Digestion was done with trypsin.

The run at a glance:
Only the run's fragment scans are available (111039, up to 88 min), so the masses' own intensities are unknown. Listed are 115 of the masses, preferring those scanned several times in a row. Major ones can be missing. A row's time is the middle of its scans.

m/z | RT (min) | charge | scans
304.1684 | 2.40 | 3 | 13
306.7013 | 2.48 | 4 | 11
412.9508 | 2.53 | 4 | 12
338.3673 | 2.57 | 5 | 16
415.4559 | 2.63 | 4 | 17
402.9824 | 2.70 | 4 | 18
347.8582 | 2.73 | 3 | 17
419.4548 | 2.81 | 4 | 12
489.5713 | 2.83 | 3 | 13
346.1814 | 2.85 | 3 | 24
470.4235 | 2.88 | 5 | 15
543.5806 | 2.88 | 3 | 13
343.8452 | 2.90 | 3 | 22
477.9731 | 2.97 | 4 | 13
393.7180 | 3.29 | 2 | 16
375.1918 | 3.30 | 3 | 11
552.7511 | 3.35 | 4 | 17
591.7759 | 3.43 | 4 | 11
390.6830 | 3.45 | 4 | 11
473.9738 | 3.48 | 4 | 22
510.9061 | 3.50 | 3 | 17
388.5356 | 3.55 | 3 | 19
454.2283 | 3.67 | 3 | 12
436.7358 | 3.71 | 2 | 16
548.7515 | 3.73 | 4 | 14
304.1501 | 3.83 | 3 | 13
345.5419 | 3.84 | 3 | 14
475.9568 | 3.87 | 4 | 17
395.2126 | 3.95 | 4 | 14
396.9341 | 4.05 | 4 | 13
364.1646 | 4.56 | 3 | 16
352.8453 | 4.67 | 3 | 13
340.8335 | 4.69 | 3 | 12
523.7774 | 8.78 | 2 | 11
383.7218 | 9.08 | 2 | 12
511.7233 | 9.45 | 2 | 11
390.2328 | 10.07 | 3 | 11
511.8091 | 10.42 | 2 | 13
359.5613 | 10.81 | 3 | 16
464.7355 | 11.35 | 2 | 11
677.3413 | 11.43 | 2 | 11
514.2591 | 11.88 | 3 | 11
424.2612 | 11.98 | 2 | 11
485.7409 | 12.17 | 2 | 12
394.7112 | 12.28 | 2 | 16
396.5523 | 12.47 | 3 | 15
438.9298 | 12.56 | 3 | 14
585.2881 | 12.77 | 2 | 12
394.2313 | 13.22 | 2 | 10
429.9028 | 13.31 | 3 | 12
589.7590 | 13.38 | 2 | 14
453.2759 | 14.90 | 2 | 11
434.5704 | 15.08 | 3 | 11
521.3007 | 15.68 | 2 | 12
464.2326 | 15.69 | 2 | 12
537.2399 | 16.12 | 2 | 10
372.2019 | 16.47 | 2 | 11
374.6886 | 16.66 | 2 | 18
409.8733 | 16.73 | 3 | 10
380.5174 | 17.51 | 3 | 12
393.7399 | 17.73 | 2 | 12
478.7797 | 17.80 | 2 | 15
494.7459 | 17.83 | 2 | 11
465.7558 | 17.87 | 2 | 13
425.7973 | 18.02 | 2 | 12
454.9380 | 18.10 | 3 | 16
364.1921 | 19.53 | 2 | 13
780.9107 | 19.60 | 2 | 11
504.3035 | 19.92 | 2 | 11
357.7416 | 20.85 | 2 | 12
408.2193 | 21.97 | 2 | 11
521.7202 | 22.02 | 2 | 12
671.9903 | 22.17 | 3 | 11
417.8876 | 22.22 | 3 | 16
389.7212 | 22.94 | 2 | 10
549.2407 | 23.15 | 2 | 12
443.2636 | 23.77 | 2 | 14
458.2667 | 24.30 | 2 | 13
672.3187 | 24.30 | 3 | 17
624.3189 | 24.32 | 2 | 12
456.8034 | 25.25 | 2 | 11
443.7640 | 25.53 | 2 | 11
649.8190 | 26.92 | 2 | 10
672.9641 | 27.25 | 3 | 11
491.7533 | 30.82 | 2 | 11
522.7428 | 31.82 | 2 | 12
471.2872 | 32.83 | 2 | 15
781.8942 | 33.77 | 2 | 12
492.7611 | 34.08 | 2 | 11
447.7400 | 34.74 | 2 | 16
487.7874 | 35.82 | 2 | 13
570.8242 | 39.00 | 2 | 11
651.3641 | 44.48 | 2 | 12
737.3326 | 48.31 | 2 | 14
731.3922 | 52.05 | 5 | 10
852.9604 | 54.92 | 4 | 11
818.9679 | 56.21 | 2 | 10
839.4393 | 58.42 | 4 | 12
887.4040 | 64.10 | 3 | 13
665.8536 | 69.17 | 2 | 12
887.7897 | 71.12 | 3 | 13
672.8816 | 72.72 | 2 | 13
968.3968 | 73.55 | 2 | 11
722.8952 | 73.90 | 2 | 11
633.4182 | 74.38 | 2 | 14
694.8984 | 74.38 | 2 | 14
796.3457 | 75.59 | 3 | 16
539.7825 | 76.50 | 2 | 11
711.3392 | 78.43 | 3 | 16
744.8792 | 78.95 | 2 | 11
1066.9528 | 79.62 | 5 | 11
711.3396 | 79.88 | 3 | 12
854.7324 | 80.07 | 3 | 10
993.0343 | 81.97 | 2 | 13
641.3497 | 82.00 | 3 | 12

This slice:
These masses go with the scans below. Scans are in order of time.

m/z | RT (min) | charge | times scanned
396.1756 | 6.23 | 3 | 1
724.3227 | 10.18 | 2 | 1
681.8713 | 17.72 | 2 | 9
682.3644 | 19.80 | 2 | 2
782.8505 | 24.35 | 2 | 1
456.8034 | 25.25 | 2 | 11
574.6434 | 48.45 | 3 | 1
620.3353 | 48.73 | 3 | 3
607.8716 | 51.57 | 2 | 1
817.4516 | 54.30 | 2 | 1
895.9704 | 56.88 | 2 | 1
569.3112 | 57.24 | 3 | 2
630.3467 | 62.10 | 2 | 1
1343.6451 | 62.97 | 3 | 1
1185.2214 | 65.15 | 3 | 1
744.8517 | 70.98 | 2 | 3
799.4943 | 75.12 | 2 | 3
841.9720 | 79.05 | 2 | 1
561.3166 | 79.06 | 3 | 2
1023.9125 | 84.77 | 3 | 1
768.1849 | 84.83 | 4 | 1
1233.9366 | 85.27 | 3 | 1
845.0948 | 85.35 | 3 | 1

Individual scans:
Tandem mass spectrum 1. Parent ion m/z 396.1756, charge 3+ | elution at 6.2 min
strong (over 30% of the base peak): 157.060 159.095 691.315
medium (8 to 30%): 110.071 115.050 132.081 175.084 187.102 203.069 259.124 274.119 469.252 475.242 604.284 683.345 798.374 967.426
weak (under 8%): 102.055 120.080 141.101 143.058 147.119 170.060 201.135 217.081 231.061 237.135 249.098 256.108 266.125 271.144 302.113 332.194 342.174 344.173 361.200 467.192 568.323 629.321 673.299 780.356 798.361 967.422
First choice: SDWDDVHQGK (prob. 99%)
Fragment assignments: imm H = 110.071, b2 = 203.069, y3 = 332.194, y6^2 = 342.174, y4 = 469.252, y5 = 568.323, y6 = 683.345, y7-H2O = 780.356, y7 = 798.374, y8-NH3 = 967.426

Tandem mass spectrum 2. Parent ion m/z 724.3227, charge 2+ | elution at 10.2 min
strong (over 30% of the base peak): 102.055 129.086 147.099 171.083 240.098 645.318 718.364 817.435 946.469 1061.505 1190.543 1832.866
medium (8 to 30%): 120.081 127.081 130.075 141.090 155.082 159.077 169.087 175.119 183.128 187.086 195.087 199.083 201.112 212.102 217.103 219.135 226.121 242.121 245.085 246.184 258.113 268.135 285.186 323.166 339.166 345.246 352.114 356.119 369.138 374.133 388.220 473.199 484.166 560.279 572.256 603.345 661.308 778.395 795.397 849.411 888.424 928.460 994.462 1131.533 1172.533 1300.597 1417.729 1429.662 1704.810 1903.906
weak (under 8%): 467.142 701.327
First choice: EQEDEVDEEVVK (prob. 99%)
Fragment assignments: a1 = 102.055, b2-H2O = 240.098, y2 = 246.184, b2 = 258.113, y3 = 345.246, b3-H2O = 369.138, b4-H2O = 484.166, y5 = 603.345, y6-NH3 = 701.327, y6 = 718.364, y7 = 817.435, y8-H2O = 928.460, y8 = 946.469, y9 = 1061.505, y10-H2O = 1172.533, y10 = 1190.543, y11-H2O = 1300.597

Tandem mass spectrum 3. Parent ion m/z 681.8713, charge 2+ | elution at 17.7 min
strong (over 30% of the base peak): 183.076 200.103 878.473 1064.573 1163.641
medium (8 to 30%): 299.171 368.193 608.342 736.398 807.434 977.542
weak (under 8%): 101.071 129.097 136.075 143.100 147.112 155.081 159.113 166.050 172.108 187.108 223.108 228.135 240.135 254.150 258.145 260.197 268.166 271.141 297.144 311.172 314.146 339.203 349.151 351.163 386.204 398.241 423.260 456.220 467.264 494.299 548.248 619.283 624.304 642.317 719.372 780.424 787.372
First choice: AQVSVAAQNAYLK (prob. 99%)
Fragment assignments: imm Q = 101.071, imm Y = 136.075, y1 = 147.112, internal-VS-CO = 159.113, a2 = 172.108, b2-NH3 = 183.076, internal-VS = 187.108, b2 = 200.103, internal-QV = 228.135, internal-SVA-H2O = 240.135, internal-SVA = 258.145, y2 = 260.197, internal-AAQ = 271.141, b3 = 299.171, internal-AQN = 314.146, internal-NAY = 349.151, b4-H2O = 368.193, b4 = 386.204, y3 = 423.260, b5-H2O = 467.264, y4 = 494.299, y5 = 608.342, y6-NH3 = 719.372, y6 = 736.398, y7 = 807.434, y8 = 878.473, y9 = 977.542, y10 = 1064.573, y11 = 1163.641

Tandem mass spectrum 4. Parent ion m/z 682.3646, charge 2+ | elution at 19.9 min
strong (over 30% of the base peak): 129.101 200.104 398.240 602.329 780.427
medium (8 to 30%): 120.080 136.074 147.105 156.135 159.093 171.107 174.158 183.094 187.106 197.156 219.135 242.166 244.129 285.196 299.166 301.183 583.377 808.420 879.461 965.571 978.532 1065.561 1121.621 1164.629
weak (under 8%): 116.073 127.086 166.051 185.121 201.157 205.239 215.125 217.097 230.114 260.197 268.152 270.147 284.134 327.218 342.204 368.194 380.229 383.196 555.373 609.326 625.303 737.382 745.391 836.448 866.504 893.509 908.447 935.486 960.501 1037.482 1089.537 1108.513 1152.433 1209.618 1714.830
Relative to scan 3, the neutral mass is about 0.99 Da heavier. Shared peaks include scan 3's b2, b3 and y2. Moved by the same mass: that scan's y5 to 609.326, y6 to 737.382, y7 to 808.420, y8 to 879.461, y9 to 978.532.
First choice: AQVSVAAQN[Deamidated]AYLK (prob. 95%)
Fragment assignments: y1-H2O = 129.101, imm Y = 136.074, b2 = 200.104, y2 = 260.197, b3 = 299.166, b4-H2O = 368.194, y5 = 609.326, y6 = 737.382, y7 = 808.420, y8 = 879.461, y9 = 978.532, y10 = 1065.561, y11 = 1164.629

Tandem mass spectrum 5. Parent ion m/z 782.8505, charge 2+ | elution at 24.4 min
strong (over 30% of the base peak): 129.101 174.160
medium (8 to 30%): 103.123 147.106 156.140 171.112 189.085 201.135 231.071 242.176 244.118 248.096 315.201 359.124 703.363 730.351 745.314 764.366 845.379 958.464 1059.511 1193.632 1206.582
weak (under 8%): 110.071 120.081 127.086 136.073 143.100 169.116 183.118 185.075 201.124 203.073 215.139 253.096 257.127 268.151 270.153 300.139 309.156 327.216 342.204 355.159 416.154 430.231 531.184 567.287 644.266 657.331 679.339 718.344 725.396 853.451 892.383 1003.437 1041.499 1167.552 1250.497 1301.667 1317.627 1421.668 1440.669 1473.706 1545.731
First choice: DDQFTLDYHDPAK (prob. 99%)
Fragment assignments: imm H = 110.071, imm F = 120.081, y1-H2O = 129.101, y2-NH3 = 201.124, y3 = 315.201, b3 = 359.124, internal-DYH = 416.154, y4 = 430.231, internal-DYHD = 531.184, y5 = 567.287, y6 = 730.351, y7 = 845.379, y8 = 958.464, y9-H2O = 1041.499, y9 = 1059.511, y10 = 1206.582, b10 = 1250.497

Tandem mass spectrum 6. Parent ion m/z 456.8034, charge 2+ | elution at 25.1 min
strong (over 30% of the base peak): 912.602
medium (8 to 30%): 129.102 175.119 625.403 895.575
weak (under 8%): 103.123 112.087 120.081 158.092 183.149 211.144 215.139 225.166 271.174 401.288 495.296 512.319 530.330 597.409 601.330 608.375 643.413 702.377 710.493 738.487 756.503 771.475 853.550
First choice: RLIELIR (prob. 95%)
Fragment assignments: imm R-NH3 = 112.087, y1-NH3 = 158.092, y1 = 175.119, y2-NH3 = 271.174, y3 = 401.288, b4-NH3 = 495.296, b4 = 512.319, y4 = 530.330, a5 = 597.409, b5-NH3 = 608.375, b5 = 625.403, y5 = 643.413, a6 = 710.493, b6 = 738.487, y6 = 756.503, parent = 912.602

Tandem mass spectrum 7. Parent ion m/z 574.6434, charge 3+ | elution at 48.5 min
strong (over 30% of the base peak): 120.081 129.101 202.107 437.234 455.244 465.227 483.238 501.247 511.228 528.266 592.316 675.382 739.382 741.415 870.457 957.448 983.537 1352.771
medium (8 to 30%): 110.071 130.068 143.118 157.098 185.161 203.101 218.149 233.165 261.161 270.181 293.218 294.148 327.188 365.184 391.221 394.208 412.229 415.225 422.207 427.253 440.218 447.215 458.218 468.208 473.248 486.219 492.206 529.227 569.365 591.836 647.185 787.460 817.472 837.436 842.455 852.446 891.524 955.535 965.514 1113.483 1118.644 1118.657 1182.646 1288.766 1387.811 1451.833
First choice: KLDVLGDEIFINAM[Oxidation]K (prob. 99%)
Fragment assignments: imm F = 120.081, y1-H2O = 129.101, internal-VLG = 270.181, y2 = 294.148, y3 = 365.184, b5 = 569.365, y5 = 592.316, y6-CH4SO = 675.382, y6 = 739.382, b7 = 741.415, b8-H2O = 852.446, b8 = 870.457, b9 = 983.537

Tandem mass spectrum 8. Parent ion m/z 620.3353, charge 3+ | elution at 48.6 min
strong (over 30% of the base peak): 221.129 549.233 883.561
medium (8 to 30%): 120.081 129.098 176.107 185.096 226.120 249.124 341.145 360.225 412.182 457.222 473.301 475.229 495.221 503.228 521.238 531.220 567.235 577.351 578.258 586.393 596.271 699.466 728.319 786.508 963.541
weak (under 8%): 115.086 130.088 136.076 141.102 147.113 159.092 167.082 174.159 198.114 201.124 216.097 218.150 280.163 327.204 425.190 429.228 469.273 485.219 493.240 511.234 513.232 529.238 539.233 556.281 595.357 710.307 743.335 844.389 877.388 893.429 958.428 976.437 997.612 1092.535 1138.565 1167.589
First choice: FTPQDATTNPSLILAAAK (prob. 99%)
Fragment assignments: imm F = 120.081, y1-NH3 = 130.088, y1 = 147.113, y2-NH3 = 201.124, internal-TN = 216.097, y2 = 218.150, a2 = 221.129, internal-PQ = 226.120, b2 = 249.124, internal-LAAA = 327.204, internal-PQD = 341.145, y4 = 360.225, internal-PQDA = 412.182, internal-PQDAT = 513.232, y6 = 586.393, b7-H2O = 743.335, y8 = 786.508, b8-H2O = 844.389, y9 = 883.561, b9-H2O = 958.428, b9 = 976.437, y10 = 997.612

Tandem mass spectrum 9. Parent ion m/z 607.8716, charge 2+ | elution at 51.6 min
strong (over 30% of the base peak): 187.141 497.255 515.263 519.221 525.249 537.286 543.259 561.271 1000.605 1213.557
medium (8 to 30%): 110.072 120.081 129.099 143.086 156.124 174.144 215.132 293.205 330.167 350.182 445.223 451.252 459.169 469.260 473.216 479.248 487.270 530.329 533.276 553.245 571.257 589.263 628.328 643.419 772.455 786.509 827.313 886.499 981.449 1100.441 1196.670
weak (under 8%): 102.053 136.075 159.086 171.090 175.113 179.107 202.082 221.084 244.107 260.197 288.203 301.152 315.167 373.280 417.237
First choice: TLDVTQALILK (prob. 70%); or TIGQEVTILLK (prob. 5%); or something else (prob. 25%)
Fragment assignments (first sequence): a2 = 187.141, y2 = 260.197, b3 = 330.167, y3 = 373.280, y7 = 786.509, y9 = 1000.605

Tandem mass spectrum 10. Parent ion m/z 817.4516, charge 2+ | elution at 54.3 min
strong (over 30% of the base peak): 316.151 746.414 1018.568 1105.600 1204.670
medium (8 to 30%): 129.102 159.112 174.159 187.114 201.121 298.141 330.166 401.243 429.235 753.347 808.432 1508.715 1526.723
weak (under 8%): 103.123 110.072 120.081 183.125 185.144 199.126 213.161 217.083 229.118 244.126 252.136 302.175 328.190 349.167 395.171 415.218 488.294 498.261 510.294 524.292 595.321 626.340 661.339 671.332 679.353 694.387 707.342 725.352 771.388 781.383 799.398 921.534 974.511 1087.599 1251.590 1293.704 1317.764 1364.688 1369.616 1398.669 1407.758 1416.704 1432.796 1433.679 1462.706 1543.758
First choice: VTDIVSPINVATTFR at M+1 (prob. 99%)
Fragment assignments: imm F = 120.081, b2 = 201.121, internal-IV = 213.161, internal-TD = 217.083, internal-DI = 229.118, b3-H2O = 298.141, b3 = 316.151, internal-DIV = 328.190, internal-TDI = 330.166, a4 = 401.243, internal-DIVS = 415.218, b4 = 429.235, b5-H2O = 510.294, y5 = 595.321, y6 = 694.387, y7 = 808.432, y9 = 1018.568, y10-H2O = 1087.599, y10 = 1105.600, y11 = 1204.670, b13-H2O = 1293.704, y12 = 1317.764

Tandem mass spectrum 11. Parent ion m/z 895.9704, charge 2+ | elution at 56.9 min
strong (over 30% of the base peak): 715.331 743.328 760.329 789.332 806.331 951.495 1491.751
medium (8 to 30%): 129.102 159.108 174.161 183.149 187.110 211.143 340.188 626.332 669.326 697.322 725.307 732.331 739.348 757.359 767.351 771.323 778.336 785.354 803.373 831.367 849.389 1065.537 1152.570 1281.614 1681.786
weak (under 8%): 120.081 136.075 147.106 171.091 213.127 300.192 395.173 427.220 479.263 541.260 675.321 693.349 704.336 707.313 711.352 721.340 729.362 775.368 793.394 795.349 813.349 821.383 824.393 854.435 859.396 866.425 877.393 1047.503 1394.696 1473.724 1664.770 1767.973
First choice: SVIPLESNPEVFGGFAK (prob. 99%)
Fragment assignments: imm F = 120.081, y1-H2O = 129.102, b2 = 187.110, b3 = 300.192, internal-PLE = 340.188, internal-PLES = 427.220, y5 = 479.263, internal-PLESN = 541.260, y6 = 626.332, y8 = 854.435, y9 = 951.495, y10 = 1065.537, y11 = 1152.570, y12 = 1281.614, y13 = 1394.696, y14 = 1491.751

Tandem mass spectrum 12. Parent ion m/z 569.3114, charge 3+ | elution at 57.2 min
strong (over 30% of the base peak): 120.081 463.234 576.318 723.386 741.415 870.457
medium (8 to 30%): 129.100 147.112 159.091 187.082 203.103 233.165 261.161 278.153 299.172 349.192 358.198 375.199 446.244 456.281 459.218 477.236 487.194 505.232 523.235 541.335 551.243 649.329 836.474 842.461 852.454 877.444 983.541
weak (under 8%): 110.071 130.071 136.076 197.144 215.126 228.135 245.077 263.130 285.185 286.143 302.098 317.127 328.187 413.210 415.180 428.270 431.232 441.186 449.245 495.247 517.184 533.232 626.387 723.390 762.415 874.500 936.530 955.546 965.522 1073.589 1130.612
Relative to scan 7, this peptide measures about 16.00 Da lighter. The peaks in common include that scan's b7, b8 and b9. Shifted by that mass: that scan's y2 to 278.153, y3 to 349.192, y5 to 576.318, y6 to 723.386.
First choice: KLDVLGDEIFINAMK (prob. 99%)
Fragment assignments: imm F = 120.081, y1 = 147.112, internal-IN = 228.135, internal-IF-CO = 233.165, internal-DE = 245.077, internal-IF = 261.161, y2 = 278.153, b5^2 = 285.185, internal-LGD = 286.143, internal-INA = 299.172, internal-GDE = 302.098, internal-NAM = 317.127, internal-LDV = 328.187, y3 = 349.192, internal-LGDE = 415.180, b4 = 456.281, y4 = 463.234, internal-DEIF = 505.232, y5 = 576.318, b6 = 626.387, y6 = 723.386, b7 = 741.415, y7 = 836.474, a8 = 842.461, b8-H2O = 852.454, b8 = 870.457, a9 = 955.546, y8 = 965.522, b9 = 983.541, b10 = 1130.612

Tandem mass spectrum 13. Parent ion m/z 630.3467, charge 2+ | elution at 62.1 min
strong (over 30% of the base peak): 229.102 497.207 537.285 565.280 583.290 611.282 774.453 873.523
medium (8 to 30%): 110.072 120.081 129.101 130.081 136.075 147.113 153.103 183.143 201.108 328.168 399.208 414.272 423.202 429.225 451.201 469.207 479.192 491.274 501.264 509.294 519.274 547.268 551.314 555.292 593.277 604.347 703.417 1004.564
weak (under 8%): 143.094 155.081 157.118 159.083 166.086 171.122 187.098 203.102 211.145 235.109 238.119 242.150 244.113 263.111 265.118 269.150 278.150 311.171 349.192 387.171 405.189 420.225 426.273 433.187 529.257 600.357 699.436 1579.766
First choice: ASPMVAVLAAAMK (prob. 99%)
Fragment assignments: y1-H2O = 129.101, y1 = 147.113, b3-H2O = 238.119, y2 = 278.150, internal-PMV = 328.168, y3 = 349.192, b4 = 387.171, internal-PMVA = 399.208, y4 = 420.225, y5 = 491.274, y11^2 = 551.314, y6 = 604.347, y7 = 703.417, y8 = 774.453, y9 = 873.523, y10 = 1004.564

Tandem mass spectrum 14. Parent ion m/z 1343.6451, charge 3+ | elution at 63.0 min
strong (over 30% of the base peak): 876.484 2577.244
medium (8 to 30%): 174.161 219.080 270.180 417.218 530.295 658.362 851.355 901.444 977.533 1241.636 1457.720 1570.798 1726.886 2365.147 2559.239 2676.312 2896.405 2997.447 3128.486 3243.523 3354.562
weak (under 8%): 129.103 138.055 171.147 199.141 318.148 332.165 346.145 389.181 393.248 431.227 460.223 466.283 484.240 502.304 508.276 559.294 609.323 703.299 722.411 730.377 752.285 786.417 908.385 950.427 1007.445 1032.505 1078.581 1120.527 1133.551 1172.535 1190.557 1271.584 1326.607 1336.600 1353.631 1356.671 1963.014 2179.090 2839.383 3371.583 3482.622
First choice: VVAM[Oxidation]LQQDMTGYVPDADSEHVGVITDYTTPGLTDFVK (prob. 99%)
Fragment assignments: y1-H2O = 129.103, a2 = 171.147, b2 = 199.141, internal-AM[Oxidation] = 219.080, b3 = 270.180, internal-VAM[Oxidation] = 318.148, internal-AM[Oxidation]L = 332.165, y3 = 393.248, b4 = 417.218, internal-AM[Oxidation]LQ = 460.223, internal-PGLTD = 484.240, a5 = 502.304, y4 = 508.276, b5 = 530.295, y5 = 609.323, b6 = 658.362, y6 = 722.411, b7 = 786.417, y8 = 876.484, b8 = 901.444, y9 = 977.533, b9 = 1032.505, y10 = 1078.581, b10 = 1133.551, b11-H2O = 1172.535, b11 = 1190.557, y11 = 1241.636, b12-NH3 = 1336.600, b12 = 1353.631, y12 = 1356.671, y13 = 1457.720, y14 = 1570.798, y16 = 1726.886, y18 = 1963.014, y20 = 2179.090, y22 = 2365.147, y24-H2O = 2559.239, y24 = 2577.244, y25 = 2676.312, y26 = 2839.383, y27 = 2896.405, y28 = 2997.447, y29 = 3128.486, y30 = 3243.523, y31-NH3 = 3354.562, y31 = 3371.583, y32-NH3 = 3482.622

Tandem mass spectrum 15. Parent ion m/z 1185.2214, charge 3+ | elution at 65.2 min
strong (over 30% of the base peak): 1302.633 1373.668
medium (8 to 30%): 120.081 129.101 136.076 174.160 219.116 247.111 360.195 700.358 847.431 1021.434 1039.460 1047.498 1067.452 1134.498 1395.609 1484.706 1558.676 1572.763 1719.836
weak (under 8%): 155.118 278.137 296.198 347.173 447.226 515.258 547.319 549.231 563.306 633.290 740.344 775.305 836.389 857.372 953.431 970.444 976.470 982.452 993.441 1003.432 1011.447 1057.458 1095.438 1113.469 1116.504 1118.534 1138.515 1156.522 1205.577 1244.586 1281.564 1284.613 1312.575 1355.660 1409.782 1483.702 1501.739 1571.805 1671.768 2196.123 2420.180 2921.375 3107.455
First choice: M[Oxidation]VLSGEGSDEIFGGYLYFAQAPSAAEFHTESVK (prob. 99%)
Fragment assignments: imm F = 120.081, y1-H2O = 129.101, imm Y = 136.076, a2 = 219.116, b2 = 247.111, b3-CH4SO = 296.198, internal-FAQ = 347.173, b3 = 360.195, b4 = 447.226, y9-H2O^2 = 515.258, y5 = 563.306, b6 = 633.290, y6 = 700.358, y7 = 847.431, y8 = 976.470, y9 = 1047.498, b11-H2O = 1116.504, y10 = 1118.534, b11 = 1134.498, y11 = 1205.577, b12 = 1281.564, y12-H2O = 1284.613, y12 = 1302.633, y13-H2O = 1355.660, y13 = 1373.668, b14 = 1395.609, y14-H2O = 1483.702, y14-NH3 = 1484.706, y14 = 1501.739, b15 = 1558.676, y15 = 1572.763, b16 = 1671.768, y16 = 1719.836, y22 = 2420.180, y27 = 2921.375, y29 = 3107.455

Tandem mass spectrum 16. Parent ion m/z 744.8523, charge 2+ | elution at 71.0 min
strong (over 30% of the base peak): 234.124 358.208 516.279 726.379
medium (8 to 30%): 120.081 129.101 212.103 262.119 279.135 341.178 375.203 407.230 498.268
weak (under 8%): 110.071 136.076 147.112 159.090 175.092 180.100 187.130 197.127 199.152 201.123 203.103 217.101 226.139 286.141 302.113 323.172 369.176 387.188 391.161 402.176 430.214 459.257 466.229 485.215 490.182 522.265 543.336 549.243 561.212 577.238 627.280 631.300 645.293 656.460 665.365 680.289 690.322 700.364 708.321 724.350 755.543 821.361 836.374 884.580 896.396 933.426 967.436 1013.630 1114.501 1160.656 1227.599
First choice: NFLFAGDWMKPY (prob. 99%)
Fragment assignments: imm F = 120.081, imm Y = 136.076, imm W = 159.090, a2 = 234.124, b2 = 262.119, y2 = 279.135, b3 = 375.203, internal-FAGD = 391.161, y3 = 407.230, y9-NH3^2 = 549.243, y5 = 724.350, y6-H2O = 821.361, y7 = 896.396, b8-H2O = 933.426, y8 = 967.436, y9 = 1114.501, y10 = 1227.599

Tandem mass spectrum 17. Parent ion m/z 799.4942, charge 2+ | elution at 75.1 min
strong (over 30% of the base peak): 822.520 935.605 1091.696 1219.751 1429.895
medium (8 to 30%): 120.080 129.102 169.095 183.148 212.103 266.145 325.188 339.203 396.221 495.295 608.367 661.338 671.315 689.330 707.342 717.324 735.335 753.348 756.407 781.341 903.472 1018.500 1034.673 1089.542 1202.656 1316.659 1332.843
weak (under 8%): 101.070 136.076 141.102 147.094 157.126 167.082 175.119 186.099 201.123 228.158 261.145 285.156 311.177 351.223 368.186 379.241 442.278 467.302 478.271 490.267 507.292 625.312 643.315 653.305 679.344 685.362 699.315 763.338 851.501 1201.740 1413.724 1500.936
First choice: PAPLQGVLPGLLGPLR (prob. 99%)
Fragment assignments: imm Q = 101.070, a2 = 141.102, b2 = 169.095, y1 = 175.119, internal-QGV = 285.156, internal-PLQ = 339.203, y4 = 442.278, b5-NH3 = 490.267, internal-PLQGV = 495.295, b5 = 507.292, y8 = 822.520, y9 = 935.605, y10 = 1034.673, y11 = 1091.696, y12 = 1219.751, y13 = 1332.843, y14 = 1429.895, y15 = 1500.936

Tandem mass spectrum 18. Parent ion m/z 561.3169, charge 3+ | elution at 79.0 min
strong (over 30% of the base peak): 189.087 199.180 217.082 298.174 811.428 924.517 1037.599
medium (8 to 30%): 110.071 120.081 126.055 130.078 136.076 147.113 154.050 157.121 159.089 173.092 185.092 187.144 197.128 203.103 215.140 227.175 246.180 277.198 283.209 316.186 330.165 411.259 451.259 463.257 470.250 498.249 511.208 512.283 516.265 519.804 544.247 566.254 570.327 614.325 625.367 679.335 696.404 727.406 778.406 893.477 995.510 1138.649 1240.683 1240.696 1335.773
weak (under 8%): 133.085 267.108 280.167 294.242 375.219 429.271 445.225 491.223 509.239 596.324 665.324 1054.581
First choice: SEILTTLIDALHEVK (prob. 99%)
Fragment assignments: imm H = 110.071, y1 = 147.113, internal-TT-H2O = 185.092, internal-LT-CO = 187.144, a2 = 189.087, internal-LT-H2O = 197.128, internal-IL-CO = 199.180, internal-TT = 203.103, internal-LT = 215.140, b2 = 217.082, internal-IL = 227.175, y2 = 246.180, internal-HE = 267.108, internal-LTT-H2O = 298.174, internal-LTT = 316.186, b3 = 330.165, internal-ILTT = 429.271, y4 = 512.283, y5 = 625.367, y6 = 696.404, y7 = 811.428, y8 = 924.517, y9 = 1037.599, y10 = 1138.649

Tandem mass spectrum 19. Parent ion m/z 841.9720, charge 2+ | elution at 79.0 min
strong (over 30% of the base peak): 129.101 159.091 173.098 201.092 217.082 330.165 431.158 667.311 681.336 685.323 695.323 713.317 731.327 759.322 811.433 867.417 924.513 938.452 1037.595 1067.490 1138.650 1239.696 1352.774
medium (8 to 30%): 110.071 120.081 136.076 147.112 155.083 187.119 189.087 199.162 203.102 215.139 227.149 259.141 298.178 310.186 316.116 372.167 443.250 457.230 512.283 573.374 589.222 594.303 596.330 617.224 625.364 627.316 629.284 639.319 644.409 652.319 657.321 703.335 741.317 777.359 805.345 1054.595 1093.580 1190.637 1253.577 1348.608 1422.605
First choice: SEILTTLIDALHEVK at M+1 (prob. 99%)
Fragment assignments: imm H = 110.071, y1-H2O = 129.101, y1 = 147.112, a2 = 189.087, b2 = 217.082, b3 = 330.165, b4 = 443.250, y4 = 512.283, y5 = 625.364, y7 = 811.433, y8 = 924.513, y9 = 1037.595, y10 = 1138.650, y11 = 1239.696, y12 = 1352.774

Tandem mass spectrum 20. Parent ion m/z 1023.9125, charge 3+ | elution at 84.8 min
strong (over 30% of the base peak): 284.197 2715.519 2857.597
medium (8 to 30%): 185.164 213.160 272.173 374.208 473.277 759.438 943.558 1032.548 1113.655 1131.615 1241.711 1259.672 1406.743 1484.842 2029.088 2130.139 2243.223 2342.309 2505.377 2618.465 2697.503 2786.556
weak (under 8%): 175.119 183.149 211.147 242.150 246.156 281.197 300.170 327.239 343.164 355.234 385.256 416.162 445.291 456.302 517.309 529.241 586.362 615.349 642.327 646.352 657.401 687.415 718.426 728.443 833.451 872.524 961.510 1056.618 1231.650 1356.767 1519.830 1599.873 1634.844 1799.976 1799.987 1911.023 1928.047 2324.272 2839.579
First choice: LVAAPLYVITTQSLDKDQGIALLESAIAR (prob. 99%)
Fragment assignments: y1 = 175.119, a2 = 185.164, b2 = 213.160, internal-VAA = 242.150, y2 = 246.156, b3 = 284.197, a4 = 327.239, b4 = 355.234, internal-PLY = 374.208, internal-PLYV = 473.277, y5 = 517.309, internal-PLYVI = 586.362, y6 = 646.352, y7 = 759.438, y8 = 872.524, y9 = 943.558, y11 = 1113.655, y12 = 1241.711, y14 = 1484.842, y15 = 1599.873, y17 = 1799.987, y18-NH3 = 1911.023, y18 = 1928.047, y19 = 2029.088, y20 = 2130.139, y21 = 2243.223, y22-H2O = 2324.272, y22 = 2342.309, y23 = 2505.377, y25-H2O = 2697.503, y26 = 2786.556, y27-H2O = 2839.579
Likely interfering peptide: LWNDIFQVAQDYVALPR (2+), giving y2 = 272.173, b2 = 300.170, y3 = 385.256, b4 = 529.241, b5 = 642.327, y6 = 718.426, y7 = 833.451, y8 = 961.510, y9 = 1032.548, y10 = 1131.615, y11 = 1259.672, y12 = 1406.743, y13 = 1519.830

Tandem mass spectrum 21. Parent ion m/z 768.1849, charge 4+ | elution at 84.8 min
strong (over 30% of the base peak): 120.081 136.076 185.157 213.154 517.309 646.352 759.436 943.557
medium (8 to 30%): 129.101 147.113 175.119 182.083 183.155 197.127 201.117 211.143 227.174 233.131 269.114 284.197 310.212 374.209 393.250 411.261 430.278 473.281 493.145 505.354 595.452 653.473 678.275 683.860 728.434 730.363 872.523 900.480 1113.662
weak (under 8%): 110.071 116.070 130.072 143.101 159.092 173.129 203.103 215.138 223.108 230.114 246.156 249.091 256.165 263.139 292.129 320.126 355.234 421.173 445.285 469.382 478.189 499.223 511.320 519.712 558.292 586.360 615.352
Same neutral mass as scan 20, at another charge and at about the same time. Shared peaks include that scan's y1, y2, y5, y6, y7, y8, y9 and y11.
First choice: LVAAPLYVITTQSLDKDQGIALLESAIAR (prob. 90%)
Fragment assignments: imm Y = 136.076, y1 = 175.119, internal-IT-H2O = 197.127, internal-TT = 203.103, internal-PL = 211.143, internal-IT = 215.138, internal-LL = 227.174, internal-TQ = 230.114, y2 = 246.156, internal-AIA = 256.165, internal-YV = 263.139, b3 = 284.197, b4 = 355.234, internal-PLY = 374.209, y4 = 430.278, y5 = 517.309, internal-PLYVI = 586.360, y6 = 646.352, b7 = 728.434, y7 = 759.436, y8 = 872.523, y9 = 943.557, y11 = 1113.662

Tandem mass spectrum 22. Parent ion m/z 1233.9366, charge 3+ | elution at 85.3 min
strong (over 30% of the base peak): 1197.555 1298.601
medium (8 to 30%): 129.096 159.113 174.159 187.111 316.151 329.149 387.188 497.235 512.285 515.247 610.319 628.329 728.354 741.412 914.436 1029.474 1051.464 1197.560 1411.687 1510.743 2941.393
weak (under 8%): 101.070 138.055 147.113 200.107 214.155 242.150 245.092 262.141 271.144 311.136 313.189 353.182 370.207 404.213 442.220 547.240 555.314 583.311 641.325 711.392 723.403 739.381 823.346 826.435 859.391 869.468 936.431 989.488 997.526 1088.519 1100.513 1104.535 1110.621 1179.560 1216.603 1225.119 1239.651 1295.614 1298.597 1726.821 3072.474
First choice: SVEAQILQQLEVDYIDESEVLTPADWSEHIDK (prob. 99%)
Fragment assignments: imm Q = 101.070, y1 = 147.113, a2 = 159.113, b2 = 187.111, internal-QI-CO = 214.155, internal-QI = 242.150, y2 = 262.141, internal-AQI = 313.189, b3 = 316.151, internal-LQQ = 370.207, b4 = 387.188, b5-H2O = 497.235, y4 = 512.285, b5 = 515.247, b6-H2O = 610.319, b6 = 628.329, y5 = 641.325, b7-H2O = 723.403, y6 = 728.354, b7 = 741.412, b8 = 869.468, y7 = 914.436, b9 = 997.526, y8 = 1029.474, y9 = 1100.513, b10 = 1110.621, y10-H2O = 1179.560, y10 = 1197.555, b11 = 1239.651, y22^2 = 1295.614, y11 = 1298.601, y12 = 1411.687, y13 = 1510.743, y15 = 1726.821, y25-H2O = 2941.393, y26 = 3072.474

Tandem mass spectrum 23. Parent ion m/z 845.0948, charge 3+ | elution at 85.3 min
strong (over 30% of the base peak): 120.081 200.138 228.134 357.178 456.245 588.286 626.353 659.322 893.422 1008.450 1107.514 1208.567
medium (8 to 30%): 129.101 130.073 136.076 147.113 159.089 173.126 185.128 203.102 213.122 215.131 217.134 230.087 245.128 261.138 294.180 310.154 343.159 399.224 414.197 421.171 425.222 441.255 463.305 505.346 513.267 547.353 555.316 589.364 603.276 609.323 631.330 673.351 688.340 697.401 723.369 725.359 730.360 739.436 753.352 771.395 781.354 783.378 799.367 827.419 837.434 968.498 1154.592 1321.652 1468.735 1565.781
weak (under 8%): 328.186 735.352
First choice: NIEVVAINDPFITVDYAAYMFK (prob. 99%)
Fragment assignments: imm F = 120.081, y1-H2O = 129.101, imm Y = 136.076, y1 = 147.113, internal-AI = 185.128, a2 = 200.138, internal-PF-CO = 217.134, b2 = 228.134, internal-PF = 245.128, y2 = 294.180, internal-EVV = 328.186, internal-IND = 343.159, b3 = 357.178, internal-EVVA = 399.224, internal-AIND = 414.197, internal-DYAA = 421.171, y3 = 425.222, b4 = 456.245, b5 = 555.316, y4 = 588.286, b6-NH3 = 609.323, b6 = 626.353, y5 = 659.322, internal-PFITVD = 673.351, y6 = 730.360, b7 = 739.436, y7 = 893.422, b9 = 968.498, y8 = 1008.450, y9 = 1107.514, y10 = 1208.567, y11 = 1321.652, y13 = 1565.781

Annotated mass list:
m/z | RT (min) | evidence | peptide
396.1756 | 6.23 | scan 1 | SDWDDVHQGK
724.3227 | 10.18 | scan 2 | EQEDEVDEEVVK
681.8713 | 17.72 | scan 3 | AQVSVAAQNAYLK
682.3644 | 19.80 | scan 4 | AQVSVAAQN[Deamidated]AYLK
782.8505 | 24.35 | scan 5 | DDQFTLDYHDPAK
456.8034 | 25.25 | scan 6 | RLIELIR
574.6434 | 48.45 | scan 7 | KLDVLGDEIFINAM[Oxidation]K
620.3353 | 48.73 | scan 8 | FTPQDATTNPSLILAAAK
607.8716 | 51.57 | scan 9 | TLDVTQALILK (uncertain)
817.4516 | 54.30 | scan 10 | VTDIVSPINVATTFR at M+1
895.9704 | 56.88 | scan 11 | SVIPLESNPEVFGGFAK
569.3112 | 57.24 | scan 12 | KLDVLGDEIFINAMK
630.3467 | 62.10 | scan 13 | ASPMVAVLAAAMK
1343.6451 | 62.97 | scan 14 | VVAM[Oxidation]LQQDMTGYVPDADSEHVGVITDYTTPGLTDFVK
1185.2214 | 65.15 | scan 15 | M[Oxidation]VLSGEGSDEIFGGYLYFAQAPSAAEFHTESVK
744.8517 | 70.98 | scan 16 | NFLFAGDWMKPY
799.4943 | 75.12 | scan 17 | PAPLQGVLPGLLGPLR
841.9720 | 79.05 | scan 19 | SEILTTLIDALHEVK at M+1
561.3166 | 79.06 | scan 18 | SEILTTLIDALHEVK
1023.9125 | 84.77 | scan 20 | LVAAPLYVITTQSLDKDQGIALLESAIAR
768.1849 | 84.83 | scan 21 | LVAAPLYVITTQSLDKDQGIALLESAIAR
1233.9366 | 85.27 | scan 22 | SVEAQILQQLEVDYIDESEVLTPADWSEHIDK
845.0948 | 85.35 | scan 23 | NIEVVAINDPFITVDYAAYMFK